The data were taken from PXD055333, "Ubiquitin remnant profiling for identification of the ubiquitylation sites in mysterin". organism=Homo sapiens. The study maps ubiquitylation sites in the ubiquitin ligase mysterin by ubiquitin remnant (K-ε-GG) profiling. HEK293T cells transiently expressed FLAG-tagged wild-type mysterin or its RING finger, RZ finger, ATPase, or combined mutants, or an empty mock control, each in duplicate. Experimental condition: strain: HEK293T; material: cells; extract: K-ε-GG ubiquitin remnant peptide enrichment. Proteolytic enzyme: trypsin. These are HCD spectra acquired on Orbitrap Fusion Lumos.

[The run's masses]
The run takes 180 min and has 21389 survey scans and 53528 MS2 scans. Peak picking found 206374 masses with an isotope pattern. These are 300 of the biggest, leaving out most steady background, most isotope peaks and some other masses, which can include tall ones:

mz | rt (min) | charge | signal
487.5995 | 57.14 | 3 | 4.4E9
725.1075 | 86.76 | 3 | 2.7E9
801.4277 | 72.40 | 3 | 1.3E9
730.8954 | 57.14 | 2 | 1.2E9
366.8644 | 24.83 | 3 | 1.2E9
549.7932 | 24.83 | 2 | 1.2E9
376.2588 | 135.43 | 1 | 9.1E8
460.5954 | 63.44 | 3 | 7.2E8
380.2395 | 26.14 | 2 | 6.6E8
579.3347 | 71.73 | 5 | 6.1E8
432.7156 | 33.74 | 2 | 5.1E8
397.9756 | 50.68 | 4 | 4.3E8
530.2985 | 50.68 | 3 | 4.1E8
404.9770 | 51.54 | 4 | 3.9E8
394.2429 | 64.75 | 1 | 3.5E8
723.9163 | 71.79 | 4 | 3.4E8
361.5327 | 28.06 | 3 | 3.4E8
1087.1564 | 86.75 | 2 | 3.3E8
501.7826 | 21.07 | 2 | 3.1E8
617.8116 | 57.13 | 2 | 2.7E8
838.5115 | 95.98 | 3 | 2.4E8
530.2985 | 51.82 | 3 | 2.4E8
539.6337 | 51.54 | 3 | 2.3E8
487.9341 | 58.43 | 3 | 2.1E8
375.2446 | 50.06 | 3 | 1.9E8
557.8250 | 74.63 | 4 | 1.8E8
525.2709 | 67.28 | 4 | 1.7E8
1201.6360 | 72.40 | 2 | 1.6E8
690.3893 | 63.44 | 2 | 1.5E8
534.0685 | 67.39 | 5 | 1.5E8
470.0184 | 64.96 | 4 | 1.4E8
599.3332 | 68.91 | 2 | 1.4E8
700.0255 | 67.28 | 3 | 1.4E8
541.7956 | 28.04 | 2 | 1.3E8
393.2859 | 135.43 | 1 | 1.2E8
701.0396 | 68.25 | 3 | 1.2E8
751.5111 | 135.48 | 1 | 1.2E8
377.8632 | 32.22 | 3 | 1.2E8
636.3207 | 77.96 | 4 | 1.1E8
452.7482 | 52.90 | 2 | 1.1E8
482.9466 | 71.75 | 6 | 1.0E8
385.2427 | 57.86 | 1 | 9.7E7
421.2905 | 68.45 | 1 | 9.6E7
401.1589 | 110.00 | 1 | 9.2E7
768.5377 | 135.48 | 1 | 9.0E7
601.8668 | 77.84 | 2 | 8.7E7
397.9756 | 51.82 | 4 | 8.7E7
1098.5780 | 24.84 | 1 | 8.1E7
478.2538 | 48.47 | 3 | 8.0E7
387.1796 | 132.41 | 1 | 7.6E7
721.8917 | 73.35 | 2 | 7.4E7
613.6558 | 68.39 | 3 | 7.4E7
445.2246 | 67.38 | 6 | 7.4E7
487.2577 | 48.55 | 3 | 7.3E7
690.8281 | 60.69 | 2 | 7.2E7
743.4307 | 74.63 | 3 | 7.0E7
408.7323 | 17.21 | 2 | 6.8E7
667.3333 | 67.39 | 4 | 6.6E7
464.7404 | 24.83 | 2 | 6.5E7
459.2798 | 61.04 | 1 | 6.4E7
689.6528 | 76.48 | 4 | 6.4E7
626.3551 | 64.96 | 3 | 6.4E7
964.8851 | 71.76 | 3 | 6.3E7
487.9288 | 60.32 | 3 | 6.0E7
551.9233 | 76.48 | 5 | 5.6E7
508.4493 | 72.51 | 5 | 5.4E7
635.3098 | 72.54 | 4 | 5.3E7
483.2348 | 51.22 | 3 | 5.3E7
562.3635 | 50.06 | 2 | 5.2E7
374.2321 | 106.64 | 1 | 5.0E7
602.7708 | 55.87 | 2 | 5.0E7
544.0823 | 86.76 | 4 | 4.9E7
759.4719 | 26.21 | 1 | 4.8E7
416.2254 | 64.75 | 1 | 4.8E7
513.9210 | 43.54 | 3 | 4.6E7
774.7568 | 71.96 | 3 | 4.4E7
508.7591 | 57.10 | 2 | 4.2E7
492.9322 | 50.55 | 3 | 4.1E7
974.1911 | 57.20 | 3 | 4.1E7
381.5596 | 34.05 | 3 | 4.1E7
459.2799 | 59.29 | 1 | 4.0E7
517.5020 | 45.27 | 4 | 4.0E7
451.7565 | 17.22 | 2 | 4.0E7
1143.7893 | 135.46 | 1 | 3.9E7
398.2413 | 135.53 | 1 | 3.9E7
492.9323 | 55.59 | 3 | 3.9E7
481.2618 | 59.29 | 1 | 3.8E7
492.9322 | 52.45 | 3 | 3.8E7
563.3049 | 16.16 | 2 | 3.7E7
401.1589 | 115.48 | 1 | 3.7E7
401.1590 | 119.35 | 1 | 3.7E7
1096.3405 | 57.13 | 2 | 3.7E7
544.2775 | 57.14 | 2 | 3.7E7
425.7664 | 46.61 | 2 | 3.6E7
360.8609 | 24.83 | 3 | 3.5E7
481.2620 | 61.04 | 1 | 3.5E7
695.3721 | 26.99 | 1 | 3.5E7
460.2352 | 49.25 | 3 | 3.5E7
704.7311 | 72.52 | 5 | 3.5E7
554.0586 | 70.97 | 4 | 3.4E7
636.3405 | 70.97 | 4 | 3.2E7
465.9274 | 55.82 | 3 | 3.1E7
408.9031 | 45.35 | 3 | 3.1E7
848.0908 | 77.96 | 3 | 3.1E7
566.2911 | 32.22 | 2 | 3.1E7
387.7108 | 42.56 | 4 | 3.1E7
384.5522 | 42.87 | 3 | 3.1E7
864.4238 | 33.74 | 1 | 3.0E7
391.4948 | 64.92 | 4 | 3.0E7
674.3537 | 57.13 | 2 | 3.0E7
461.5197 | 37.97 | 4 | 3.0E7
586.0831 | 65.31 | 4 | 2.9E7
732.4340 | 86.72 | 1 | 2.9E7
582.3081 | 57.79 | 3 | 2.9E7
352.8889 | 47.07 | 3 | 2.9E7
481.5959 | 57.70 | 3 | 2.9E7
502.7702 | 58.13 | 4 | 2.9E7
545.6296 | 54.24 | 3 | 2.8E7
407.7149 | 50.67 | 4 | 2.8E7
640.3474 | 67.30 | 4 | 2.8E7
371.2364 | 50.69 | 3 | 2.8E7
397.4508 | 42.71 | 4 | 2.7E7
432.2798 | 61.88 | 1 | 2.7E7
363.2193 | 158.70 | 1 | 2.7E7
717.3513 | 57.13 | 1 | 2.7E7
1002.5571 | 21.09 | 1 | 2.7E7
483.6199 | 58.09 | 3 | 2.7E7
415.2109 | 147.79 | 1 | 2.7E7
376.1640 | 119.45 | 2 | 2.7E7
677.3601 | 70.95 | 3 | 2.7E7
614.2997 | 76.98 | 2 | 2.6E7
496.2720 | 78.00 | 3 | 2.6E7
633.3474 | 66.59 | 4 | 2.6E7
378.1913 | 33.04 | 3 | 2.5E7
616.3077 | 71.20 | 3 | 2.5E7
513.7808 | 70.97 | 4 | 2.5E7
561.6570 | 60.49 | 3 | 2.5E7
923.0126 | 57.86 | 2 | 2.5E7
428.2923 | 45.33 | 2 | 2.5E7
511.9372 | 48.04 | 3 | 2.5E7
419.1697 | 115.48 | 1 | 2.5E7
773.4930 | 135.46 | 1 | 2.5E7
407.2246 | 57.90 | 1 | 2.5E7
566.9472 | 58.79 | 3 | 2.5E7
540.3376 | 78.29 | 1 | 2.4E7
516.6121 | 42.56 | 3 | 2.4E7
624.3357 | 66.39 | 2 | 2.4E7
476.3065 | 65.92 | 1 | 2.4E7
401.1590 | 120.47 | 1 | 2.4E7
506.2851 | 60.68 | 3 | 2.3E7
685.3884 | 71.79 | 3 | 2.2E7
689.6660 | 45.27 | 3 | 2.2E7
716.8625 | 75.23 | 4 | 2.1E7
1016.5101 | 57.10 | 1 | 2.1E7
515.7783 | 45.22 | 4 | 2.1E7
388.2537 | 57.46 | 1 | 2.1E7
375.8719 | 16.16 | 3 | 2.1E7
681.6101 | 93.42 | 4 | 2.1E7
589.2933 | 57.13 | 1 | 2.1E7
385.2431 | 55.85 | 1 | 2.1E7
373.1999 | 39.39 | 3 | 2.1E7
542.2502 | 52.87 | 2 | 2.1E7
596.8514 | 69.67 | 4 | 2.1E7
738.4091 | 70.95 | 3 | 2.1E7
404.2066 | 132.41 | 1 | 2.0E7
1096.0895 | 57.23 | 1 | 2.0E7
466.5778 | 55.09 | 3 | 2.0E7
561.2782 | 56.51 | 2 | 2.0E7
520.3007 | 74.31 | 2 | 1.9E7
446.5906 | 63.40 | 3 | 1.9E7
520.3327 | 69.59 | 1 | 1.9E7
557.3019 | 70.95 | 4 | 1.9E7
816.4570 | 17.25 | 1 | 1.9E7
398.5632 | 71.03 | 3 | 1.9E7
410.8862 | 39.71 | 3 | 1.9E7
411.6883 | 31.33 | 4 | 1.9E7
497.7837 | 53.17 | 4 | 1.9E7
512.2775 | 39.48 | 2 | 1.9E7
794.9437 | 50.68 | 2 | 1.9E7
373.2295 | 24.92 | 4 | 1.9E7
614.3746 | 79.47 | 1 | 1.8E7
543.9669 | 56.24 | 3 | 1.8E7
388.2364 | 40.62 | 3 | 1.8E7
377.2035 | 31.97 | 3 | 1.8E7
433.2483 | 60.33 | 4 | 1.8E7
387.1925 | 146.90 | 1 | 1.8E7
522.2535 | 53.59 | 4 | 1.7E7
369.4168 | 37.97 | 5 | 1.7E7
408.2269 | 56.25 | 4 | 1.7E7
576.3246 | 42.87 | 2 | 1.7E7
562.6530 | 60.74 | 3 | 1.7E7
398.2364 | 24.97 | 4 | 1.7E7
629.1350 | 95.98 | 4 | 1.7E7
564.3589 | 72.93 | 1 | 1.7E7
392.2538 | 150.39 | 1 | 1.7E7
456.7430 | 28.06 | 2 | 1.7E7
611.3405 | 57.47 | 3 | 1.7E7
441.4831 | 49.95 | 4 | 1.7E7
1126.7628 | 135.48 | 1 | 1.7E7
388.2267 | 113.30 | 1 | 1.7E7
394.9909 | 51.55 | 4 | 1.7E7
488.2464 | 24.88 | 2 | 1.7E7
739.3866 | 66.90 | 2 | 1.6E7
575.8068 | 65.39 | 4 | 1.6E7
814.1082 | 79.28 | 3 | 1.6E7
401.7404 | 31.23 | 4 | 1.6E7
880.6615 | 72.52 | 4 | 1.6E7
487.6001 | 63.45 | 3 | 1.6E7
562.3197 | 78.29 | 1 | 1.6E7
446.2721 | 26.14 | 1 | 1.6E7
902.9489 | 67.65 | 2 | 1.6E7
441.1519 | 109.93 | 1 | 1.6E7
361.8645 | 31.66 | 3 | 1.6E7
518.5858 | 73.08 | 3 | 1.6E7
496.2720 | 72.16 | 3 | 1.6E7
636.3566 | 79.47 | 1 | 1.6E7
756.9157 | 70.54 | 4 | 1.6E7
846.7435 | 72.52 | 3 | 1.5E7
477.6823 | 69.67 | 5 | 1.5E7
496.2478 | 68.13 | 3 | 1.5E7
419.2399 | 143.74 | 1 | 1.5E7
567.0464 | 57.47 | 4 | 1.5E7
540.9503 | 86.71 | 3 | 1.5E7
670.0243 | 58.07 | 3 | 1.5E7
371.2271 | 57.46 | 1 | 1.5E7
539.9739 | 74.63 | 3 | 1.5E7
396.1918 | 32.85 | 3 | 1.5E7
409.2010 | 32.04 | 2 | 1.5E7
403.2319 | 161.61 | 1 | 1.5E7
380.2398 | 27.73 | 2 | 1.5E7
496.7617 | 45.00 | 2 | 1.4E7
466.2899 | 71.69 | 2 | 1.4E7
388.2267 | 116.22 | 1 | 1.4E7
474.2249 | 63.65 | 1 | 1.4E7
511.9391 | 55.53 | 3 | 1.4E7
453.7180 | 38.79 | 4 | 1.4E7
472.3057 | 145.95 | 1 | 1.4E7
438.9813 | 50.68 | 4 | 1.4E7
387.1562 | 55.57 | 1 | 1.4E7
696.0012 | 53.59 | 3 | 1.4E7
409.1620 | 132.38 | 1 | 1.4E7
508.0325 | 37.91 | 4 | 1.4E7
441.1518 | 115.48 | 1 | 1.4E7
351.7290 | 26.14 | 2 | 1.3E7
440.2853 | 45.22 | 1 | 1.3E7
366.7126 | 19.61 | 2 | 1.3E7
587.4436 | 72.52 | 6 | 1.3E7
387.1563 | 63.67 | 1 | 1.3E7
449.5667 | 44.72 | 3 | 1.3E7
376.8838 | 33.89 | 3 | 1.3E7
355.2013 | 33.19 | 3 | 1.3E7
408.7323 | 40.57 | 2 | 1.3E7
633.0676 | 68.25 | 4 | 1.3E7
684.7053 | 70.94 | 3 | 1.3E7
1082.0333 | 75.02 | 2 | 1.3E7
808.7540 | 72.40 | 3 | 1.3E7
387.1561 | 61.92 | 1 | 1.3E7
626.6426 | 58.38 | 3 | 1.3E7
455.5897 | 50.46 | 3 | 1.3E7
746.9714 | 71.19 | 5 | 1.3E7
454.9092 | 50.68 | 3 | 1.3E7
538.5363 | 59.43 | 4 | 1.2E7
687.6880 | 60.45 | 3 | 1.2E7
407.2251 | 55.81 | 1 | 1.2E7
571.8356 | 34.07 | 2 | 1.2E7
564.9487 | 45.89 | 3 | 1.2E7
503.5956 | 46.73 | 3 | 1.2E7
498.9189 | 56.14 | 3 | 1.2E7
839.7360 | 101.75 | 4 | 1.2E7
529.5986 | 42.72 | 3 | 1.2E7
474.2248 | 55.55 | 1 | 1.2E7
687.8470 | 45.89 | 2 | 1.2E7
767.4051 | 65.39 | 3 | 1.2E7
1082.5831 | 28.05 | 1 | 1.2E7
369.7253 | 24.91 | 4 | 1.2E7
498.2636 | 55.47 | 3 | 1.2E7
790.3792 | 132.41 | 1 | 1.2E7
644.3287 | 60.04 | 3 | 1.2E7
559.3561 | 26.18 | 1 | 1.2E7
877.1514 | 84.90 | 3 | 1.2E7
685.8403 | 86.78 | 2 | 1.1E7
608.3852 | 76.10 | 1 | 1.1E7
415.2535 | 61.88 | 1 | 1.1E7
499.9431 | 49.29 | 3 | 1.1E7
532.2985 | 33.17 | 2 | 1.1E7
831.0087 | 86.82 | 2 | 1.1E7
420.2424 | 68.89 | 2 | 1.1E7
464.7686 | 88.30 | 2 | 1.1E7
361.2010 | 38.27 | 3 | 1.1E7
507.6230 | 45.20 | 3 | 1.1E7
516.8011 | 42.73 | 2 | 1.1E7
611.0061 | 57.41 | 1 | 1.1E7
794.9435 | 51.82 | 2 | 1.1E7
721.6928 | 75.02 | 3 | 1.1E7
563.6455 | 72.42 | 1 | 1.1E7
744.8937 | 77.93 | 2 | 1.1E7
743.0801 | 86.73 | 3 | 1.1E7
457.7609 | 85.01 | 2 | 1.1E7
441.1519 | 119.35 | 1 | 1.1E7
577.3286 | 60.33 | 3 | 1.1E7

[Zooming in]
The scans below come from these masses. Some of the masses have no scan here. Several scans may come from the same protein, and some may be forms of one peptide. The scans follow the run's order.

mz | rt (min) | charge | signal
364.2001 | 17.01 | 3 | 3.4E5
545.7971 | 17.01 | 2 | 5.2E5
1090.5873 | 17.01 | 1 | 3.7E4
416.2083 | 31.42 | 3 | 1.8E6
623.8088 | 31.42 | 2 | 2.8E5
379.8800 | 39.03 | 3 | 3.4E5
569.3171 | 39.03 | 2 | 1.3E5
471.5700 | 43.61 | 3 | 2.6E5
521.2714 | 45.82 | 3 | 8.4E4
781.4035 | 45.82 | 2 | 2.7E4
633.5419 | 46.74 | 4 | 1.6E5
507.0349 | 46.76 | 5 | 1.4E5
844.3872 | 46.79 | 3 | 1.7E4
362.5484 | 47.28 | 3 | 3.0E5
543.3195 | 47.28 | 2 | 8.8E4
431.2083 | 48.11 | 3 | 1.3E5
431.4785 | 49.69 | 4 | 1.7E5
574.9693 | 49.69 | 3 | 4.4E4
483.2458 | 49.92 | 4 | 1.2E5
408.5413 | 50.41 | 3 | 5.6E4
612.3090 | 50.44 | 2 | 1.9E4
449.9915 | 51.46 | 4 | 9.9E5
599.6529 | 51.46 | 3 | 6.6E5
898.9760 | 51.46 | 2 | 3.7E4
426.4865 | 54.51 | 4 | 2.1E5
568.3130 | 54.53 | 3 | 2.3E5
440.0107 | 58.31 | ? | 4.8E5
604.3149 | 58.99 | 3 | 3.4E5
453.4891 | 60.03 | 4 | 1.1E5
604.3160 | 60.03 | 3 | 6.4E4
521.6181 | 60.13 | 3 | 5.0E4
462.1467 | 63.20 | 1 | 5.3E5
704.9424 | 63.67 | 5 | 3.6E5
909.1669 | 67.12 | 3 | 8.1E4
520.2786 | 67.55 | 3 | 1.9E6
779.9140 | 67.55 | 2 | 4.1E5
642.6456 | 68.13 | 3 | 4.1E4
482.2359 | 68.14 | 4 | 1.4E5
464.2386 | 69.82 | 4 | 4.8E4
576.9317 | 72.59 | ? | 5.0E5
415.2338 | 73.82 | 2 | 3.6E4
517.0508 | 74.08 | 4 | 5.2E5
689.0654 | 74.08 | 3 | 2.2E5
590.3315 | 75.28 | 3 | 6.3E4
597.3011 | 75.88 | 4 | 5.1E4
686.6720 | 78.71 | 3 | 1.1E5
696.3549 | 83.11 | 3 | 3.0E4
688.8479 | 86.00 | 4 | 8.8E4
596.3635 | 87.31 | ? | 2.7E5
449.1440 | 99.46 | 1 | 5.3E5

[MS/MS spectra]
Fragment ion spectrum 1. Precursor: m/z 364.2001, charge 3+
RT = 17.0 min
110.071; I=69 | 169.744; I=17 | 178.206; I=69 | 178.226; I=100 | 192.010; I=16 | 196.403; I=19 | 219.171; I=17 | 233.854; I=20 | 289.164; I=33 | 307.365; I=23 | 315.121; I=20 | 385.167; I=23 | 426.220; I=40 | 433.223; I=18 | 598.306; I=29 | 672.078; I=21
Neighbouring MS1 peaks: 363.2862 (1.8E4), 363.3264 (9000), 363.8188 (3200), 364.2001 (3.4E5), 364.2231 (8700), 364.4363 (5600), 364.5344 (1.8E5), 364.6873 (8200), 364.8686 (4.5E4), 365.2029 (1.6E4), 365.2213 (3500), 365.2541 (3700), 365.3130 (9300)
Peak labels: 289.16 (y3) | 426.22 (y4) | 598.31 (y6) | 110.07 (imm. H)
Suggested sequence: HLK(gg)ATHGGR
Certainty: 90%

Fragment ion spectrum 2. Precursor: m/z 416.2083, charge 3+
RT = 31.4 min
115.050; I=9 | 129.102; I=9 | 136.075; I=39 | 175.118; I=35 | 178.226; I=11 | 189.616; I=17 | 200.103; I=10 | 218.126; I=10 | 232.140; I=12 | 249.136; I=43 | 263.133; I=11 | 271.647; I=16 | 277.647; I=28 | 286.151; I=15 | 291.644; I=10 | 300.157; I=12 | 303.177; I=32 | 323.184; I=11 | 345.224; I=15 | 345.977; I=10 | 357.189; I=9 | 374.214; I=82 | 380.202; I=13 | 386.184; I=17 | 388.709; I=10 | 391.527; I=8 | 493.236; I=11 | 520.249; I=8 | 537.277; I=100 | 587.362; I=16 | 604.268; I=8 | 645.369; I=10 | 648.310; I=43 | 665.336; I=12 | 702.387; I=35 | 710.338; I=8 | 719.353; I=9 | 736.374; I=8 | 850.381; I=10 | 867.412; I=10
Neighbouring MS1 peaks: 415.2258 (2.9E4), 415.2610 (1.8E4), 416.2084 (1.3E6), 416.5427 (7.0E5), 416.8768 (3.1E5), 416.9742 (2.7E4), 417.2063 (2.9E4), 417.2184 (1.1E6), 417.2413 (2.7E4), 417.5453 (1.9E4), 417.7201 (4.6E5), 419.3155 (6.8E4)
Peak labels: 175.12 (y1) | 303.18 (y2) | 374.21 (y3) | 537.28 (y4) | 665.34 (y5) | 736.37 (y6) | 867.41 (y7) | 380.20 (b2) | 291.64 (b4 2+) | 710.34 (b5) | 286.15 (y2-NH3) | 357.19 (y3-NH3) | 520.25 (y4-NH3) | 648.31 (y5-NH3) | 719.35 (y6-NH3) | 850.38 (y7-NH3) | 493.24 (b3-H2O) | 200.10 (int. AQ) | 136.08 (imm. Y)
Suggested sequence: HK(gg)MAQYAQR
Certainty: 99%

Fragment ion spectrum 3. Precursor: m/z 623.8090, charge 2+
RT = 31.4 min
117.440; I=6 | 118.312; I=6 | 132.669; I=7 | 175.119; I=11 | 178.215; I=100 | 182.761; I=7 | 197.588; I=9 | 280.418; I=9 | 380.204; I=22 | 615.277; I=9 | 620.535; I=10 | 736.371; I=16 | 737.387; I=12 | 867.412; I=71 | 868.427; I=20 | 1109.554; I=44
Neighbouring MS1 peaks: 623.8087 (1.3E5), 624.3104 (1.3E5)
The same neutral mass as scan 2, at another charge and at about the same time. The peaks in common include that scan's b2, y1, y6 and y7.
Peak labels: 175.12 (y1) | 736.37 (y6) | 867.41 (y7) | 1109.55 (y8) | 380.20 (b2)
Suggested sequence: HK(gg)MAQYAQR
Certainty: 99%

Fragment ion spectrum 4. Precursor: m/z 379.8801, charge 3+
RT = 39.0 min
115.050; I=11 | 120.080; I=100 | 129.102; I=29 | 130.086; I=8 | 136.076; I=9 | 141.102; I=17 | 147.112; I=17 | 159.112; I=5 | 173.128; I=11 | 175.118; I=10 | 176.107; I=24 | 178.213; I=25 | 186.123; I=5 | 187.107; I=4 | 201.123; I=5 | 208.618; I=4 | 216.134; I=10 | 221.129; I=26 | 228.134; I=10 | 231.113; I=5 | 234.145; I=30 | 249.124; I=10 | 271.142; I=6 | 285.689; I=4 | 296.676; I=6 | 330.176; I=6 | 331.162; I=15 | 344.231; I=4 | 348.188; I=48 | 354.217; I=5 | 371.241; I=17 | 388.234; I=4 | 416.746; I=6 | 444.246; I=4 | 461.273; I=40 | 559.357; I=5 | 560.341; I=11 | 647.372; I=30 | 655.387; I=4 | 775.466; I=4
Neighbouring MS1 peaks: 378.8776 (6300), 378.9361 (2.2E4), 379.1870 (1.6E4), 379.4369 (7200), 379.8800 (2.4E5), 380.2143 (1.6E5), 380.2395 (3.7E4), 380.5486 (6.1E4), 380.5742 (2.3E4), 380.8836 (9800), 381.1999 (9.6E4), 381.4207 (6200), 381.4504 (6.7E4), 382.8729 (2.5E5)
Peak labels: 147.11 (y1) | 234.15 (y2) | 348.19 (y3) | 461.27 (y4) | 560.34 (y5) | 647.37 (y6) | 249.12 (b2) | 129.10 (y1-H2O) | 130.09 (y1-NH3) | 216.13 (y2-H2O) | 330.18 (y3-H2O) | 331.16 (y3-NH3) | 444.25 (y4-NH3) | 231.11 (b2-H2O) | 221.13 (a2) | 159.11 (int. SV-CO) | 187.11 (int. SV) | 228.13 (int. IN) | 120.08 (imm. F)
Suggested sequence: FTK(gg)SVINSK
Certainty: 99%

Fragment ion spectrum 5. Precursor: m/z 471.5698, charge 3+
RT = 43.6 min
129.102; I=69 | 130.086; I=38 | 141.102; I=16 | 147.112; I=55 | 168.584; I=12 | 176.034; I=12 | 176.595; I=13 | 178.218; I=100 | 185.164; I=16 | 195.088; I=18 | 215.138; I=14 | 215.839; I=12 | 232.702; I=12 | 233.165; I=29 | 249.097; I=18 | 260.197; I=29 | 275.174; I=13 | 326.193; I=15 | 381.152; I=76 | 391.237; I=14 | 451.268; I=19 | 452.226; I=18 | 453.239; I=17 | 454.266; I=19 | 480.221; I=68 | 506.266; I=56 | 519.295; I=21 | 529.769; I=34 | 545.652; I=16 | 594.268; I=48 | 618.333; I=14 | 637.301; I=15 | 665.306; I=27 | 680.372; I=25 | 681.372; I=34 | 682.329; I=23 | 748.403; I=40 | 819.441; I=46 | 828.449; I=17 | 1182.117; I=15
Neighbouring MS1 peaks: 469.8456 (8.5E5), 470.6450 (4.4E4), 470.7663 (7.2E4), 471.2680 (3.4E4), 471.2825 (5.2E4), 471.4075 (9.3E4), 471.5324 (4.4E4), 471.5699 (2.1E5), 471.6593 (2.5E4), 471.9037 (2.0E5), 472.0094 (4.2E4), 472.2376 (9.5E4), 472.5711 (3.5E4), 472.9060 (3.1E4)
Peak labels: 147.11 (y1) | 260.20 (y2) | 391.24 (y3) | 506.27 (y4) | 748.40 (y5) | 819.44 (y6) | 195.09 (b2) | 381.15 (b4) | 480.22 (b5) | 594.27 (b6) | 665.31 (b7) | 129.10 (y1-H2O) | 130.09 (y1-NH3) | 452.23 (a5)
Suggested sequence: HGADVNAK(gg)DMLK
Certainty: 99%

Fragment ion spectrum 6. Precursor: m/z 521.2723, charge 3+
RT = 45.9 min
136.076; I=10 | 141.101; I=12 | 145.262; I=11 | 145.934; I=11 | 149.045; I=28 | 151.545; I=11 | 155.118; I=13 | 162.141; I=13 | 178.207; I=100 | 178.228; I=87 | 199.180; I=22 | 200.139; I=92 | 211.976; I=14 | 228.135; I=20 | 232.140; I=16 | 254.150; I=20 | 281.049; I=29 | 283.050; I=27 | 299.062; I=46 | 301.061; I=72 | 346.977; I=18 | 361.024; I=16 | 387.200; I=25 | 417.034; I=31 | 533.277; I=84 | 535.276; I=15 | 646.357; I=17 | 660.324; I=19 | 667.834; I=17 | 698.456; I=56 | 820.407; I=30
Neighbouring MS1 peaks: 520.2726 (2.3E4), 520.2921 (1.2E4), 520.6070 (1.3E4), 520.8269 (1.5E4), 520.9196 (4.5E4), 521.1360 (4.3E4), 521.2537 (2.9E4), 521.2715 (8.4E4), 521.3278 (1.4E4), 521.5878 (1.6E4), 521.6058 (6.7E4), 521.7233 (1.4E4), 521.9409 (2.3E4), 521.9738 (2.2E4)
Peak labels: 533.28 (y5) | 646.36 (y6) | 820.41 (y8) | 667.83 (y12 2+) | 228.14 (b2) | 200.14 (a2) | 387.20 (int. SGK(gg))
Suggested sequence: NISGK(gg)QSSLPAMSK
Certainty: 90%

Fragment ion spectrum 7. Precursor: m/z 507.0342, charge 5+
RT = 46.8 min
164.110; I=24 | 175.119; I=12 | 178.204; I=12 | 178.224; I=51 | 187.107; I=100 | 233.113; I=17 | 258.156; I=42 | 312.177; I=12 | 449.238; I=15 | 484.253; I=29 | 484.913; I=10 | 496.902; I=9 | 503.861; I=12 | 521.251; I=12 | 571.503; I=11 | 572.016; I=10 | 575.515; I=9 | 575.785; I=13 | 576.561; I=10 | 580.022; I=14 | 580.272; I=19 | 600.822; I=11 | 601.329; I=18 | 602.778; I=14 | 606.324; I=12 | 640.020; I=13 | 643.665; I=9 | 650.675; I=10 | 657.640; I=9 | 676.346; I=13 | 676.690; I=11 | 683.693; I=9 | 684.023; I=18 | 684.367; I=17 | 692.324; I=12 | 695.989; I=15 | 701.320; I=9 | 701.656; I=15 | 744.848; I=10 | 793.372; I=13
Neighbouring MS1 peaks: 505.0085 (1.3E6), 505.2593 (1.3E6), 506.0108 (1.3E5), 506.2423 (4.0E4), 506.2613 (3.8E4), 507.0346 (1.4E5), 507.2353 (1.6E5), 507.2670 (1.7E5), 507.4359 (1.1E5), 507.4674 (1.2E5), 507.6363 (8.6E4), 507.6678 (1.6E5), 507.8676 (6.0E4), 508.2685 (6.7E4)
Peak labels: 175.12 (y1) | 312.18 (y2) | 449.24 (y3) | 692.32 (y5) | 793.37 (y6) | 521.25 (y8 2+) | 602.78 (y9 2+) | 744.85 (y11 2+) | 496.90 (y11 3+) | 701.32 (y15 3+) | 580.27 (b13 3+) | 187.11 (a2) | 701.66 (y15 3+ isotope)
Suggested sequence: DVTNNQEK(gg)HFYTFTNEHHR
Certainty: 99%

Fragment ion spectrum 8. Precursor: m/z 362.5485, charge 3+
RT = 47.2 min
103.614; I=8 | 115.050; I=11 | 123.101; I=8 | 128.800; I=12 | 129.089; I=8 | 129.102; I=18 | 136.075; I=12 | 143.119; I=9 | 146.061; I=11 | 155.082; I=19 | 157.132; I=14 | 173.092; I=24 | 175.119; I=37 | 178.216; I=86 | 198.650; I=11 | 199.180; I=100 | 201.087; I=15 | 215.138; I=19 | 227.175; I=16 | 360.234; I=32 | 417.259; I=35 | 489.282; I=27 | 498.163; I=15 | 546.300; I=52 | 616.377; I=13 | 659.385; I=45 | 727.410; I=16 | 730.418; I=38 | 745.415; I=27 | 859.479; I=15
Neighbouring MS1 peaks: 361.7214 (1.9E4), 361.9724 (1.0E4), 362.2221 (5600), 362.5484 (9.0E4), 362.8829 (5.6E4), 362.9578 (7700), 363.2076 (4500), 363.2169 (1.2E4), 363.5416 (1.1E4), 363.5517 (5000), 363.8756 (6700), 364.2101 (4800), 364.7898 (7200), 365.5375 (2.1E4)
Peak labels: 175.12 (y1) | 417.26 (y2) | 546.30 (y3) | 659.39 (y4) | 730.42 (y5) | 227.18 (b2) | 199.18 (a2) | 173.09 (int. EA-CO) | 201.09 (int. EA)
Suggested sequence: LIEALEK(gg)R
Certainty: 99%

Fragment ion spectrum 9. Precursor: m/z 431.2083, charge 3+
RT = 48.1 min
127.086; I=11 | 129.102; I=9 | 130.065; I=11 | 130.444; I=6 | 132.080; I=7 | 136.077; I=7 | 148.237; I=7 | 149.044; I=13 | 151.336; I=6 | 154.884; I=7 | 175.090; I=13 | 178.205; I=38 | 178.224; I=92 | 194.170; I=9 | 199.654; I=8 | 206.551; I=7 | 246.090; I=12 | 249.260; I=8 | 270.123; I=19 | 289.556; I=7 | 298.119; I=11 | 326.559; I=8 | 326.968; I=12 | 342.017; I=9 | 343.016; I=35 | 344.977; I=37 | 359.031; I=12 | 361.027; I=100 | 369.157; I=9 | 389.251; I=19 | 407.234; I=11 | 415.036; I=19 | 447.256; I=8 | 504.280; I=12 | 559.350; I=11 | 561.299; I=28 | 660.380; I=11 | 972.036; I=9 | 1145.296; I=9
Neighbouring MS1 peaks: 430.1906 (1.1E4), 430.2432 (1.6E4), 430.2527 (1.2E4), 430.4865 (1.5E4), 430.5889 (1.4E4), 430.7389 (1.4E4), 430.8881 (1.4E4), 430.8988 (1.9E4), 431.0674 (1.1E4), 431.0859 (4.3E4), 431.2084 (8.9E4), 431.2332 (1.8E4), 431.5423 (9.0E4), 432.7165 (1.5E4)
Peak labels: 389.25 (y2) | 504.28 (y3) | 561.30 (y4) | 660.38 (y5) | 129.10 (y1-H2O) | 298.12 (b2-H2O) | 369.16 (b3-H2O)
Suggested sequence: EWAMNVGDK(gg)K
Certainty: 90%

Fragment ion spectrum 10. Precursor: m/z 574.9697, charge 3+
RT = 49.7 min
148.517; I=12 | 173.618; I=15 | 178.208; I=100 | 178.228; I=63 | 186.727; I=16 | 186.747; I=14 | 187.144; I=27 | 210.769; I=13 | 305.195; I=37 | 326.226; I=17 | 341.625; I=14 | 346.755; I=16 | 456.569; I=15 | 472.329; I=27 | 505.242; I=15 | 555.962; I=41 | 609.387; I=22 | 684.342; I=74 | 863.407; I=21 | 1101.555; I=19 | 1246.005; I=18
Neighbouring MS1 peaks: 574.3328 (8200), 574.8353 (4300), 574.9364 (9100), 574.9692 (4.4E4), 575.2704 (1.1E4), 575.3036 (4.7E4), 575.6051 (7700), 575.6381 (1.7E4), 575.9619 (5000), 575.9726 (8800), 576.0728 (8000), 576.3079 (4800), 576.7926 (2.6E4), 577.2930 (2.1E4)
Peak labels: 472.33 (y4) | 609.39 (y5) | 305.20 (y5 2+) | 1101.56 (y9) | 684.34 (y11 2+)
Suggested sequence: K(gg)IHEEFSEHALLR
Certainty: 90%

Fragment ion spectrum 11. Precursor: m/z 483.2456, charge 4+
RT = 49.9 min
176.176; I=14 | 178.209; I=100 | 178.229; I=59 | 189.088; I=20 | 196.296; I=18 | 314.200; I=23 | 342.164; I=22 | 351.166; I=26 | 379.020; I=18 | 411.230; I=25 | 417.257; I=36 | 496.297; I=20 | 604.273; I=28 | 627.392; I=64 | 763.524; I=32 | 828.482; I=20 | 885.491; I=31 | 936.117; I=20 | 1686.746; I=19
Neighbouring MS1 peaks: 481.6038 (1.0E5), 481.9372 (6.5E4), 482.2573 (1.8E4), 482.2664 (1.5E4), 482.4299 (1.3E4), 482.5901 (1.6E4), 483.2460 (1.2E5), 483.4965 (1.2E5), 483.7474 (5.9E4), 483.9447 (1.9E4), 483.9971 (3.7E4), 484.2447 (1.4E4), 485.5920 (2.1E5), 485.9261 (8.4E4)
Peak labels: 417.26 (y2) | 627.39 (y4) | 314.20 (y4 2+) | 885.49 (y7) | 604.27 (b5) | 351.17 (b6 2+) | 342.16 (b6-H2O 2+)
Suggested sequence: TTHYTPLAC(cam)GSNPLK(gg)R
Certainty: 90%

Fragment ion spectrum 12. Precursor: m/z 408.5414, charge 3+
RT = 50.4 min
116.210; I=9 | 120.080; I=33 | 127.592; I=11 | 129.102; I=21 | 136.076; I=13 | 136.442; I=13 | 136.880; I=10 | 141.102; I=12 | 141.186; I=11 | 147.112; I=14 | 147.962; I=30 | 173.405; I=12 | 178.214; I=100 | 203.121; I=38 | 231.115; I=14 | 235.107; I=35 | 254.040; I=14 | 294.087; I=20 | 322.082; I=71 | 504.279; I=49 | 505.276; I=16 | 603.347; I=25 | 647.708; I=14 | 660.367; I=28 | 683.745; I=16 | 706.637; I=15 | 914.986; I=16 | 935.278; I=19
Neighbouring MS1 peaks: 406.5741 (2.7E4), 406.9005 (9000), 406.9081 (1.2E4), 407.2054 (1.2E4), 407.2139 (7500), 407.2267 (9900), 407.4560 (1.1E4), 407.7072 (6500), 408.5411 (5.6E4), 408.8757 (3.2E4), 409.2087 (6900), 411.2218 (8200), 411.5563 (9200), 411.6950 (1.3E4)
Peak labels: 147.11 (y1) | 504.28 (y3) | 603.35 (y4) | 660.37 (y5) | 231.12 (b2) | 129.10 (y1-H2O) | 203.12 (a2) | 120.08 (imm. F)
Suggested sequence: MVDFAGVK(gg)DK
Certainty: 98%

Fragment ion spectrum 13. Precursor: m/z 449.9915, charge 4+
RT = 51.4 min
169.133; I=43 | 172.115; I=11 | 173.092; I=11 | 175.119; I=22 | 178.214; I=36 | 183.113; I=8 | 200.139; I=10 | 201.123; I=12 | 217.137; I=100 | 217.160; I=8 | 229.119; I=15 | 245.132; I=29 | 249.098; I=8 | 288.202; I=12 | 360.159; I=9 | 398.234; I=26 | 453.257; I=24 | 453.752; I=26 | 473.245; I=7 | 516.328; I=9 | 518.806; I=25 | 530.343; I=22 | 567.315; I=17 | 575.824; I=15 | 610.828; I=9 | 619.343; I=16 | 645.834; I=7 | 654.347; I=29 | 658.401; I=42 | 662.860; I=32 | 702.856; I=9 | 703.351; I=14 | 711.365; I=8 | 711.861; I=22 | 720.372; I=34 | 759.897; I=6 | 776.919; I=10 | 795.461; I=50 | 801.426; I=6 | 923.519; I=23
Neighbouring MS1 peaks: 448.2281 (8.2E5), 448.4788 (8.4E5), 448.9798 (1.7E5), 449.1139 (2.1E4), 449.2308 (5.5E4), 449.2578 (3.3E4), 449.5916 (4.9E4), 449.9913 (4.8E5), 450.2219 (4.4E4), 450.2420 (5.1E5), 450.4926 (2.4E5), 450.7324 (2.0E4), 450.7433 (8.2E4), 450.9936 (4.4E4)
Peak labels: 175.12 (y1) | 288.20 (y2) | 530.34 (y3) | 658.40 (y4) | 795.46 (y5) | 398.23 (y5 2+) | 923.52 (y6) | 518.81 (y7 2+) | 575.82 (y8 2+) | 619.34 (y9 2+) | 662.86 (y10 2+) | 720.37 (y11 2+) | 776.92 (y12 2+) | 245.13 (b2) | 473.25 (b4) | 453.75 (y6-NH3 2+) | 567.32 (y8-NH3 2+) | 610.83 (y9-NH3 2+) | 654.35 (y10-NH3 2+) | 711.37 (y11-H2O 2+) | 711.86 (y11-NH3 2+) | 217.14 (a2) | 201.12 (int. LD-CO) | 229.12 (int. LD) | 360.16 (int. MLD)
Suggested sequence: IMLDSSNLQHQK(gg)IR
Certainty: 99%

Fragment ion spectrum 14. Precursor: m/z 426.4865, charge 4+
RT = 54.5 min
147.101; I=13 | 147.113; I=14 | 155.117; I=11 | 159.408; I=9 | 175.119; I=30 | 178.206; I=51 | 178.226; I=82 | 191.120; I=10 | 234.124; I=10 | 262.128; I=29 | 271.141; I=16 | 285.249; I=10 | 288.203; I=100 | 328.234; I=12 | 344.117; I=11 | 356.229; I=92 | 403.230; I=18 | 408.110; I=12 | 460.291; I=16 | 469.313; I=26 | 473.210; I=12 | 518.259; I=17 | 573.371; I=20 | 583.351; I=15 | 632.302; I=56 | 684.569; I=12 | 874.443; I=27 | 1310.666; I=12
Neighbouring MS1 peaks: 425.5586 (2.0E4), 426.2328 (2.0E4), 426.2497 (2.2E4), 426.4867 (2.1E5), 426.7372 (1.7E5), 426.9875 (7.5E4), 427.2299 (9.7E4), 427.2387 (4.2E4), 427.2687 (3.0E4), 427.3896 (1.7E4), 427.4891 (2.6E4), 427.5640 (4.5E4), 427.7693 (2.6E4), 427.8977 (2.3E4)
Peak labels: 175.12 (y1) | 288.20 (y2) | 403.23 (y3) | 518.26 (y4) | 632.30 (y5) | 874.44 (y6) | 356.23 (b4) | 469.31 (b5) | 583.35 (b6) | 328.23 (a4)
Suggested sequence: KGVAINFVK(gg)NDDIR
Certainty: 99%

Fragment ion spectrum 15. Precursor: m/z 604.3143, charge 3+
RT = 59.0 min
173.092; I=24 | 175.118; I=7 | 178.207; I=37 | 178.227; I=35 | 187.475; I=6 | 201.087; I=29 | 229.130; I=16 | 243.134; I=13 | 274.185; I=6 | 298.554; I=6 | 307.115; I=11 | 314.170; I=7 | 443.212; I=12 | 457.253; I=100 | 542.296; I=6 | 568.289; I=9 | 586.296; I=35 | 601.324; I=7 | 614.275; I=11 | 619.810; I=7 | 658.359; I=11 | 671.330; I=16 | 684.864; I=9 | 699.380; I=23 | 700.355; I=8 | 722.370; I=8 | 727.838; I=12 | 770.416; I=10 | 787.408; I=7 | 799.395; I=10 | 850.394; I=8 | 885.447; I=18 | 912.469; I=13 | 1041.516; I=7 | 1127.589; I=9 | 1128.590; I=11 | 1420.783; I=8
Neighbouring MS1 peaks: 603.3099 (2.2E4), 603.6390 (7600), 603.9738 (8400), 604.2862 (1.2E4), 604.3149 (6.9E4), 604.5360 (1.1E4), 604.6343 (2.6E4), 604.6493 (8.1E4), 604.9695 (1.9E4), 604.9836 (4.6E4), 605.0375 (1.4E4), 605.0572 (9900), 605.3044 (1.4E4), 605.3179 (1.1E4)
Peak labels: 175.12 (y1) | 457.25 (y4) | 229.13 (y4 2+) | 586.30 (y5) | 699.38 (y6) | 770.42 (y7) | 885.45 (y8) | 1127.59 (y9) | 684.86 (y11 2+) | 201.09 (b2) | 314.17 (b3) | 443.21 (b4) | 1041.52 (b8) | 568.29 (y5-H2O) | 619.81 (y10-NH3 2+) | 173.09 (a2) | 243.13 (int. EL) | 542.30 (int. K(gg)DAL) | 1128.59 (y9 isotope)
Suggested sequence: AELEIQK(gg)DALEPGQR
Certainty: 99%

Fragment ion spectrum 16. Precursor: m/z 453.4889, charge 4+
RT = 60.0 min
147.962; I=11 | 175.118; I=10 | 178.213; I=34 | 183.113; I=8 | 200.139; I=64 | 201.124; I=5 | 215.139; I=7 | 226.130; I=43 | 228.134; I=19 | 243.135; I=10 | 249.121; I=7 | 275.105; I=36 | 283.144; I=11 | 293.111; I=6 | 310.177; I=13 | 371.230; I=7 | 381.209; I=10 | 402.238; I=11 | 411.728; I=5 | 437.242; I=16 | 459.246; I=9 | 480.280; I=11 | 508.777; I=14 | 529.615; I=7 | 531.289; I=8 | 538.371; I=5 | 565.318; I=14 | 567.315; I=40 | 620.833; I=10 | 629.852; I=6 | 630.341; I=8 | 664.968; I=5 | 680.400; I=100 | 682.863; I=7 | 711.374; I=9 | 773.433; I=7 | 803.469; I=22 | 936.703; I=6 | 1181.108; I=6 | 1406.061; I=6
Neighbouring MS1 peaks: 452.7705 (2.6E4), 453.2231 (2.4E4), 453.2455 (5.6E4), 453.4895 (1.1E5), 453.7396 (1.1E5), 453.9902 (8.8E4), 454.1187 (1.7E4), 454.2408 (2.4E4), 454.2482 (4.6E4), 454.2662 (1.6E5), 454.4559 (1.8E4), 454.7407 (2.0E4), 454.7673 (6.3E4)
Peak labels: 175.12 (y1) | 402.24 (y3) | 531.29 (y4) | 773.43 (y5) | 508.78 (y7 2+) | 565.32 (y8 2+) | 629.85 (y9 2+) | 711.37 (y10 2+) | 243.14 (b2) | 620.83 (y9-H2O 2+) | 215.14 (a2)
Suggested sequence: IEFYELDKK(gg)ENIR
Certainty: 85%
Close rivals: IEFYELDK(gg)KENIR (15%)

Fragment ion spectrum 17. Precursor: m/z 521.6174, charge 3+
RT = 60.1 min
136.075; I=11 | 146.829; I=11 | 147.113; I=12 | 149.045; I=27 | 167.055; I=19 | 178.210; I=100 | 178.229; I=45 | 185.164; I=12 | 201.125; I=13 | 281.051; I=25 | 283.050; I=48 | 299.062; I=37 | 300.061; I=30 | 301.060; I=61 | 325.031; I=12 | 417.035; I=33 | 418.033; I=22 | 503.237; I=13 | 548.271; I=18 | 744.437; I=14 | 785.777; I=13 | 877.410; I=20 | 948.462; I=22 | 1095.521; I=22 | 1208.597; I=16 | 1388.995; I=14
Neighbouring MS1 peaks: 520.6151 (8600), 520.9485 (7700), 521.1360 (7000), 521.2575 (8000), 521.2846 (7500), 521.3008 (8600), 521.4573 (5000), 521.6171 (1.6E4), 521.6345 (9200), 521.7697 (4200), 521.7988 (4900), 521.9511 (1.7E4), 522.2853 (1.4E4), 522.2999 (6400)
Peak labels: 147.11 (y1) | 877.41 (y6) | 948.46 (y7) | 1095.52 (y8) | 548.27 (y8 2+) | 1208.60 (y9) | 503.24 (y4-H2O)
Suggested sequence: AAVLIFANK(gg)QDMK
Certainty: 85%
Close rivals: anything else (15%)

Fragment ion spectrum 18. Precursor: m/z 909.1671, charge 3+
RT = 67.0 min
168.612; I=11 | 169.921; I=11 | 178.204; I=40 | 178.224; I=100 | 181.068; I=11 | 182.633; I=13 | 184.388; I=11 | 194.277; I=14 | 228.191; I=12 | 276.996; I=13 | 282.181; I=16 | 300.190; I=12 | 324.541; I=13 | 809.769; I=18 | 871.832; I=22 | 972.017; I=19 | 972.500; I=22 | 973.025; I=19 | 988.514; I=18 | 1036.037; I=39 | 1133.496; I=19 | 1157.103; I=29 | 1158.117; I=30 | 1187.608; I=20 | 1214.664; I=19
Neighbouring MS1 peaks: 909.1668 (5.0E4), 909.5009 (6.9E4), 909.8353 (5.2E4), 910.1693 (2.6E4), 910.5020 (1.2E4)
Peak labels: 988.51 (y9) | 1187.61 (y11) | 972.02 (y19 2+) | 1036.04 (y20 2+) | 1157.10 (y21 2+) | 300.19 (b3) | 282.18 (b3-H2O)
Suggested sequence: VSLIK(gg)QSAQLTALAAQQQAAGKEEK
Certainty: 90%

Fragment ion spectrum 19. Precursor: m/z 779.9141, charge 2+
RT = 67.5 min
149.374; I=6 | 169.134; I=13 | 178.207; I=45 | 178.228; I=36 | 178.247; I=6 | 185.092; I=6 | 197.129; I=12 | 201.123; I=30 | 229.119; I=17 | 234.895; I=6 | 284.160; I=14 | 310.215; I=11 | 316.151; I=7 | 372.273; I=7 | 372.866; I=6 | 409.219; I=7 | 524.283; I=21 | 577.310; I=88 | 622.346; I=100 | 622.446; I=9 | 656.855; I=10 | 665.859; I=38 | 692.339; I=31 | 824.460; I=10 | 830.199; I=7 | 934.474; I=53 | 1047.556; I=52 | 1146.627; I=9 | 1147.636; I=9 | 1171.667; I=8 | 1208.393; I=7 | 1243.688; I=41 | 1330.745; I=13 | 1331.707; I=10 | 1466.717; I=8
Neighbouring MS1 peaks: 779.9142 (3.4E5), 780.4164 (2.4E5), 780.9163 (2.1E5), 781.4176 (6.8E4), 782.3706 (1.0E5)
Peak labels: 409.22 (y3) | 577.31 (y5) | 692.34 (y6) | 934.47 (y7) | 1047.56 (y8) | 524.28 (y8 2+) | 1146.63 (y9) | 1243.69 (y10) | 622.35 (y10 2+) | 665.86 (y11 2+) | 229.12 (b2) | 316.15 (b3) | 656.86 (y11-H2O 2+) | 201.12 (a2) | 169.13 (int. PV-CO) | 185.09 (int. SP) | 197.13 (int. PV) | 284.16 (int. SPV) | 310.22 (int. PVL) | 1147.64 (y9 isotope)
Suggested sequence: DISPVLK(gg)DPASFR
Certainty: 99%

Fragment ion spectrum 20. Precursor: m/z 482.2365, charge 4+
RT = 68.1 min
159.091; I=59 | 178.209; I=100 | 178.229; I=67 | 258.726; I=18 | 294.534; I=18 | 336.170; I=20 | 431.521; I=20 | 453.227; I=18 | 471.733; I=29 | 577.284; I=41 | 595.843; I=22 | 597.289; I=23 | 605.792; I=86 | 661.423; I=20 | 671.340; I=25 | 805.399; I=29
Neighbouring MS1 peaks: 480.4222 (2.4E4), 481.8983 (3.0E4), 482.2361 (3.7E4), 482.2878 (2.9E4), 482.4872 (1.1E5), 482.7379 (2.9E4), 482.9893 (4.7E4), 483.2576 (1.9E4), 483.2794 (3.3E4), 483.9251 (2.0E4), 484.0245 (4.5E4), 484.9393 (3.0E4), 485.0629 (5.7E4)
Peak labels: 805.40 (y5) | 471.73 (y6 2+) | 577.28 (y8 2+) | 605.79 (y9 2+) | 597.29 (y9-NH3 2+) | 159.09 (imm. W)
Suggested sequence: WFVPWGPNHC(cam)DK(gg)IR
Certainty: 90%

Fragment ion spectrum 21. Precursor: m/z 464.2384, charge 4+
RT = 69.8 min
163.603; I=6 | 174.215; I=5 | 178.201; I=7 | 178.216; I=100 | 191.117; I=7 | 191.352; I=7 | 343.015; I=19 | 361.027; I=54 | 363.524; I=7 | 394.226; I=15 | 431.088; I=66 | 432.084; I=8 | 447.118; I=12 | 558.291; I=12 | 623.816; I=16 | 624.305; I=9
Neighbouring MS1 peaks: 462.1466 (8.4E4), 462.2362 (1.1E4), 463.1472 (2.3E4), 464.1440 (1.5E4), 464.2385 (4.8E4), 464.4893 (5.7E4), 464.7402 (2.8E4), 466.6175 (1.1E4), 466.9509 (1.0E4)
Peak labels: 394.23 (y6 2+) | 558.29 (y9 2+) | 623.82 (y10 2+) | 191.12 (a2)
Suggested sequence: AFFK(gg)MDNVLIDDRR
Certainty: 60%
Close rivals: anything else (40%)

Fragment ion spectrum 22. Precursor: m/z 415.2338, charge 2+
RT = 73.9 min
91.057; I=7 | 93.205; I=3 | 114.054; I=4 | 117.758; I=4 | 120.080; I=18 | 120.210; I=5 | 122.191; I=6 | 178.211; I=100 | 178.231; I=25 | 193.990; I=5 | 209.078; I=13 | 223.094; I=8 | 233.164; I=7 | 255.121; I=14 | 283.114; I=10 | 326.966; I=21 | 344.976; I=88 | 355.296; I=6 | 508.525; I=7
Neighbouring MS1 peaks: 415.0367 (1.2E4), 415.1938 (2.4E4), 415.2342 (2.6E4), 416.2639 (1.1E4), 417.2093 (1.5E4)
Peak labels: none
Suggested sequence: no reliable match

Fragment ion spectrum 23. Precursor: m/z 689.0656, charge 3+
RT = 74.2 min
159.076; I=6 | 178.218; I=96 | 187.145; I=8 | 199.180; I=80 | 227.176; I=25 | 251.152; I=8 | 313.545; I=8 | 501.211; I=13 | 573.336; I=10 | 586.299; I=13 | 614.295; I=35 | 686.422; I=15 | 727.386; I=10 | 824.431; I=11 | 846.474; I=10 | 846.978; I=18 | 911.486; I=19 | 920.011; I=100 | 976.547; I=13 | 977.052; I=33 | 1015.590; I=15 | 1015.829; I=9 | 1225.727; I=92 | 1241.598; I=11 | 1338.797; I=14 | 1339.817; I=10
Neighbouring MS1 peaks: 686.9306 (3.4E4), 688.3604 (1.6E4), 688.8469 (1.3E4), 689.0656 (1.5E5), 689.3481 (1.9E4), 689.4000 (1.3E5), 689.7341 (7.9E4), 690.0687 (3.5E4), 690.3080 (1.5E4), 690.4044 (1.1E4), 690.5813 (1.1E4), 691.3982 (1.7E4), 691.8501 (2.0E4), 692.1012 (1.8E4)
Peak labels: 573.34 (y5) | 686.42 (y6) | 1015.59 (y8) | 1225.73 (y10) | 846.47 (y14 2+) | 920.01 (y15 2+) | 976.55 (y16 2+) | 227.18 (b2) | 727.39 (b6) | 199.18 (a2) | 251.15 (int. HL) | 501.21 (int. FSEH) | 846.98 (y14 2+ isotope)
Suggested sequence: IIFSEHLPLSK(gg)LQQGIK
Certainty: 99%

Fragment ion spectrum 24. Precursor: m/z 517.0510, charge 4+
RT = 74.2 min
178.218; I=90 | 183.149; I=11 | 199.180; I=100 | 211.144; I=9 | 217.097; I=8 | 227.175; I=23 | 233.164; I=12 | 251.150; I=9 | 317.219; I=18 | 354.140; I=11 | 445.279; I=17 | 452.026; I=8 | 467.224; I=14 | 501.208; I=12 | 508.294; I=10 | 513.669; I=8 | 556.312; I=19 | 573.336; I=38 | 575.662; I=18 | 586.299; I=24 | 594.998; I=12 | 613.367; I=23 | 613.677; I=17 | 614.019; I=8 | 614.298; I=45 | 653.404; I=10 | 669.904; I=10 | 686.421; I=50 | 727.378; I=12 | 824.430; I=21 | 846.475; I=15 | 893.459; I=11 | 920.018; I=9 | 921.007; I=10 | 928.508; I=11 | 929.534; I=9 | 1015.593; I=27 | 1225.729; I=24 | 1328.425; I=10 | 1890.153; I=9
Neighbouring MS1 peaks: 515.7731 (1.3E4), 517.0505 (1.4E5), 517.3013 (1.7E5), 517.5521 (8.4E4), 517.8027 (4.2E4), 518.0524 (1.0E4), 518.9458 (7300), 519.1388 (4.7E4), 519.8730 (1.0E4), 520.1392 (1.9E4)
Same neutral mass as scan 23, in a different charge state and at about the same time. Shared peaks include that scan's b2, b6, y5, y6, y8, y10, y14 2+ and y15 2+.
Peak labels: 317.22 (y3) | 445.28 (y4) | 573.34 (y5) | 686.42 (y6) | 1015.59 (y8) | 508.29 (y8 2+) | 1225.73 (y10) | 613.37 (y10 2+) | 669.90 (y11 2+) | 846.48 (y14 2+) | 920.02 (y15 2+) | 613.68 (y15 3+) | 227.18 (b2) | 727.38 (b6) | 556.31 (y5-NH3) | 199.18 (a2) | 183.15 (int. LP-CO) | 211.14 (int. LP) | 251.15 (int. HL) | 354.14 (int. SEH) | 467.22 (int. SEHL) | 501.21 (int. FSEH) | 653.40 (int. PLSK(gg)L)
Suggested sequence: IIFSEHLPLSK(gg)LQQGIK
Certainty: 99%

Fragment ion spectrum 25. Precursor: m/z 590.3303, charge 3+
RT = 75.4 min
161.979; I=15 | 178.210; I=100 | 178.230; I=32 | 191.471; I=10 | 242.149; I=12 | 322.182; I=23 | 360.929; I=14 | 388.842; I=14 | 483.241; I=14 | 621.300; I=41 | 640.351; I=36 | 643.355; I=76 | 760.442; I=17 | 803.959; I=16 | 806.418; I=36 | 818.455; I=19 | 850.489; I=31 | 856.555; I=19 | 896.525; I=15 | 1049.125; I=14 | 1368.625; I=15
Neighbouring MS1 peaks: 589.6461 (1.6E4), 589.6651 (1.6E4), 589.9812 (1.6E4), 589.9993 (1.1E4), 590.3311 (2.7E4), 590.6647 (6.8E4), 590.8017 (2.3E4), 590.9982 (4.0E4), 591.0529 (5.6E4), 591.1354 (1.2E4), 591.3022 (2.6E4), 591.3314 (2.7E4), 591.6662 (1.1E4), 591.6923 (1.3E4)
Peak labels: 643.36 (y4) | 322.18 (y4 2+) | 806.42 (y5) | 640.35 (b6) | 850.49 (b8)
Suggested sequence: C(cam)PVVLAPLLYPEK(gg)R
Certainty: 90%

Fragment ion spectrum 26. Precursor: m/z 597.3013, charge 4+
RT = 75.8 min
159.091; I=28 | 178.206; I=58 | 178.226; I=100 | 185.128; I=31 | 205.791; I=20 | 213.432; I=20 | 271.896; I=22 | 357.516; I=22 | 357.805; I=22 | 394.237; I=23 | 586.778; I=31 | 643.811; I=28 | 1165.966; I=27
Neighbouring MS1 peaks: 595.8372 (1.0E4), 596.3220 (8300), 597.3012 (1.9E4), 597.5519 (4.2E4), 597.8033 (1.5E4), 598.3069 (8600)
Peak labels: 586.78 (y9 2+) | 185.13 (b2)
Suggested sequence: ALLQEFDNAVLSK(gg)ENHMQGK
Certainty: 55%
Close rivals: ALLQEFDNAVLSKENHMQGK(gg) (5%); anything else (40%)

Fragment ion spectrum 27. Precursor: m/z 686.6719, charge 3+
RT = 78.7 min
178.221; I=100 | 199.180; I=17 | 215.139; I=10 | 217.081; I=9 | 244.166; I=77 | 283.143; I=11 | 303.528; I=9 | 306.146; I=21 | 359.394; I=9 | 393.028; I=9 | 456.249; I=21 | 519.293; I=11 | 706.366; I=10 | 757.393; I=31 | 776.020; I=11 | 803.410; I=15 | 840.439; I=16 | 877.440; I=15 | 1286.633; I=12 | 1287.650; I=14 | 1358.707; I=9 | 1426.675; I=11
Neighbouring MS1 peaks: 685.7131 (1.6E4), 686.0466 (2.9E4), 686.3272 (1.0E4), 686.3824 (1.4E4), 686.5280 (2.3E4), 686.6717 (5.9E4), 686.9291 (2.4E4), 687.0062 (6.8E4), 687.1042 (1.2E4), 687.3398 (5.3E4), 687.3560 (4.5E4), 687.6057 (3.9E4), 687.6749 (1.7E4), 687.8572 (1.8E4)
Peak labels: 244.17 (y2) | 456.25 (y4) | 757.39 (y7) | 1286.63 (y11) | 803.41 (y14 2+) | 306.15 (b3)
Suggested sequence: AAYFGVYDTAK(gg)GMLPDPK
Certainty: 90%

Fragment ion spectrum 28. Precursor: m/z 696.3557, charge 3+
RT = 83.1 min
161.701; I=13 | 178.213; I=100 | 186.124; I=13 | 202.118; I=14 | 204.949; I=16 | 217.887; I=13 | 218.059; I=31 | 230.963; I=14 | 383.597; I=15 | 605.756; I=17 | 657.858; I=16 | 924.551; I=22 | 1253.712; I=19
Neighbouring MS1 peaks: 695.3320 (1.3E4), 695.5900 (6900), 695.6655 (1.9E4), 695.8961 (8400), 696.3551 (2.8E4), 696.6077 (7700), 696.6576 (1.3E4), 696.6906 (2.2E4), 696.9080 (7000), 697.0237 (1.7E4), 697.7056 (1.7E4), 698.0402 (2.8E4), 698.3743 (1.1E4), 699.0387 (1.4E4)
Peak labels: 924.55 (y8) | 1253.71 (y10) | 218.06 (b2)
Suggested sequence: GC(cam)MTAAEISK(gg)YLTLSSIK
Certainty: 60%
Close rivals: anything else (40%)

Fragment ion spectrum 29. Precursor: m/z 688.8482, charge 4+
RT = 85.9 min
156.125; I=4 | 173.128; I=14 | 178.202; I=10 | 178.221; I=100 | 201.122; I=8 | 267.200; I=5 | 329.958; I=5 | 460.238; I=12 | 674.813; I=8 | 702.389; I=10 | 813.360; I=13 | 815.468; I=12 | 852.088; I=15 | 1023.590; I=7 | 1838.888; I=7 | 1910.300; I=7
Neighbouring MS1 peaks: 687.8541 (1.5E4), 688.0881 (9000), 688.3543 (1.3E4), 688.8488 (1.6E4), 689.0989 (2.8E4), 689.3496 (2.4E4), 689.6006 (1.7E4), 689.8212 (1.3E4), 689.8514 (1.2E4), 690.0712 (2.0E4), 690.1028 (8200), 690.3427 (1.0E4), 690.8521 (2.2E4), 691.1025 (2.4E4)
Peak labels: 460.24 (y4) | 702.39 (y5) | 815.47 (y6) | 201.12 (b2) | 674.81 (b12 2+) | 173.13 (a2)
Suggested sequence: SLPEEDVAEIQHAEEFLIK(gg)PESK
Certainty: 60%
Close rivals: anything else (40%)

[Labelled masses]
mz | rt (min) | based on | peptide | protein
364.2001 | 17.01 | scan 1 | HLK(gg)ATHGGR | APRT
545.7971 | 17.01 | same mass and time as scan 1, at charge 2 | HLK(gg)ATHGGR | APRT
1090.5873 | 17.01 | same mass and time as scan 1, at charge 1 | HLK(gg)ATHGGR | APRT
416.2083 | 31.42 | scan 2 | HK(gg)MAQYAQR | DIS3
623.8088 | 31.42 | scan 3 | HK(gg)MAQYAQR | DIS3
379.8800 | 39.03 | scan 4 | FTK(gg)SVINSK | DIS3
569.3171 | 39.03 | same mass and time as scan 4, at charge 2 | FTK(gg)SVINSK | DIS3
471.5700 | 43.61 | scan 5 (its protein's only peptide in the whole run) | HGADVNAK(gg)DMLK | GABPB1 (rests on one peptide)
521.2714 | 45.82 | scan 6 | NISGK(gg)QSSLPAMSK | WLS
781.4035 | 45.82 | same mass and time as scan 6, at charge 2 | NISGK(gg)QSSLPAMSK | WLS
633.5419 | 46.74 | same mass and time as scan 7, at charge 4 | DVTNNQEK(gg)HFYTFTNEHHR | DIS3
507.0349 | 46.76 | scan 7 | DVTNNQEK(gg)HFYTFTNEHHR | DIS3
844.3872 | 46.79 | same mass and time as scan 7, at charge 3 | DVTNNQEK(gg)HFYTFTNEHHR | DIS3
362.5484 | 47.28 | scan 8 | LIEALEK(gg)R | KIF23
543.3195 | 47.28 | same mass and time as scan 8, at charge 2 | LIEALEK(gg)R | KIF23
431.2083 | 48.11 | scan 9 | EWAMNVGDK(gg)K | COMT
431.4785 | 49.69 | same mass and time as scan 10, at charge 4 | K(gg)IHEEFSEHALLR | DIS3
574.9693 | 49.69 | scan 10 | K(gg)IHEEFSEHALLR | DIS3
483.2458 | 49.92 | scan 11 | TTHYTPLAC(cam)GSNPLK(gg)R | DKC1
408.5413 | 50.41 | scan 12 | MVDFAGVK(gg)DK | COMT
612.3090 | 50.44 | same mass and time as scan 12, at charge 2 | MVDFAGVK(gg)DK | COMT
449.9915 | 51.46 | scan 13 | IMLDSSNLQHQK(gg)IR | DIS3
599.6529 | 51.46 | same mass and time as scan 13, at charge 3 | IMLDSSNLQHQK(gg)IR | DIS3
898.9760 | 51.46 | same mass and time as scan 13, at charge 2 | IMLDSSNLQHQK(gg)IR | DIS3
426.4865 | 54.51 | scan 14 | KGVAINFVK(gg)NDDIR | EIF4A3
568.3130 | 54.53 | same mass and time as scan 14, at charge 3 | KGVAINFVK(gg)NDDIR | EIF4A3
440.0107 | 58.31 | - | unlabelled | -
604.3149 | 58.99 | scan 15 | AELEIQK(gg)DALEPGQR | APRT
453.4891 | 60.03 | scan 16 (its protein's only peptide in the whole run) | IEFYELDKK(gg)ENIR (site uncertain) | PMM2 (rests on one peptide)
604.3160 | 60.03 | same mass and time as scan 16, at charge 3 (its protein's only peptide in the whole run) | IEFYELDKK(gg)ENIR (site uncertain) | PMM2 (rests on one peptide)
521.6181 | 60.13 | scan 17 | AAVLIFANK(gg)QDMK | ARL5B
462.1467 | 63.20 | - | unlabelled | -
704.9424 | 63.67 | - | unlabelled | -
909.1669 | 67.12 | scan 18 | VSLIK(gg)QSAQLTALAAQQQAAGKEEK | SYAP1
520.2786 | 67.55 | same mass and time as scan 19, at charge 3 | DISPVLK(gg)DPASFR | APRT
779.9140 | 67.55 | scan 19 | DISPVLK(gg)DPASFR | APRT
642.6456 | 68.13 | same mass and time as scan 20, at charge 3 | WFVPWGPNHC(cam)DK(gg)IR | WLS
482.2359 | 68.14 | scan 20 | WFVPWGPNHC(cam)DK(gg)IR | WLS
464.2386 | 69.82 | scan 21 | AFFK(gg)MDNVLIDDRR (uncertain) | PPIL4, if the peptide is right
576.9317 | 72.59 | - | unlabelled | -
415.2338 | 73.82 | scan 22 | unlabelled | -
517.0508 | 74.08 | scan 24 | IIFSEHLPLSK(gg)LQQGIK | DIS3
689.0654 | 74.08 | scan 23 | IIFSEHLPLSK(gg)LQQGIK | DIS3
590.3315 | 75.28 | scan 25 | C(cam)PVVLAPLLYPEK(gg)R | CNOT1
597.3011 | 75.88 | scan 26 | ALLQEFDNAVLSK(gg)ENHMQGK (uncertain) | KIF23, if the peptide is right
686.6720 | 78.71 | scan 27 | AAYFGVYDTAK(gg)GMLPDPK | SLC25A6 (or a close relative)
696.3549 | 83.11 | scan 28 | GC(cam)MTAAEISK(gg)YLTLSSIK (uncertain) | ARL5B, if the peptide is right
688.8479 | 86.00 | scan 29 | SLPEEDVAEIQHAEEFLIK(gg)PESK (uncertain) | DKC1, if the peptide is right
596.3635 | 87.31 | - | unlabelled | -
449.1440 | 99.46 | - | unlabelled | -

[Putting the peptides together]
- Scans 1, 15 and 19: 3 peptides of Adenine phosphoribosyltransferase (APRT, P07741). These scans cover residues 28-40, 49-57 and 108-122 of its 180 residues.
- Scans 2, 3, 4, 7, 10, 13, 23 and 24: 6 peptides of Exosome complex exonuclease RRP44 (DIS3, Q9Y2L1). These scans cover residues 111-129, 226-242, 577-585, 677-689, 821-829 and 911-924 of its 958 residues.
- Scans 6 and 20: 2 peptides of Protein wntless homolog (WLS, Q5T9L3). These scans cover residues 62-75 and 406-419 of its 541 residues.
- Scans 9 and 12: 2 peptides of Catechol O-methyltransferase (COMT, P21964). These scans cover residues 87-96 and 152-161 of its 271 residues.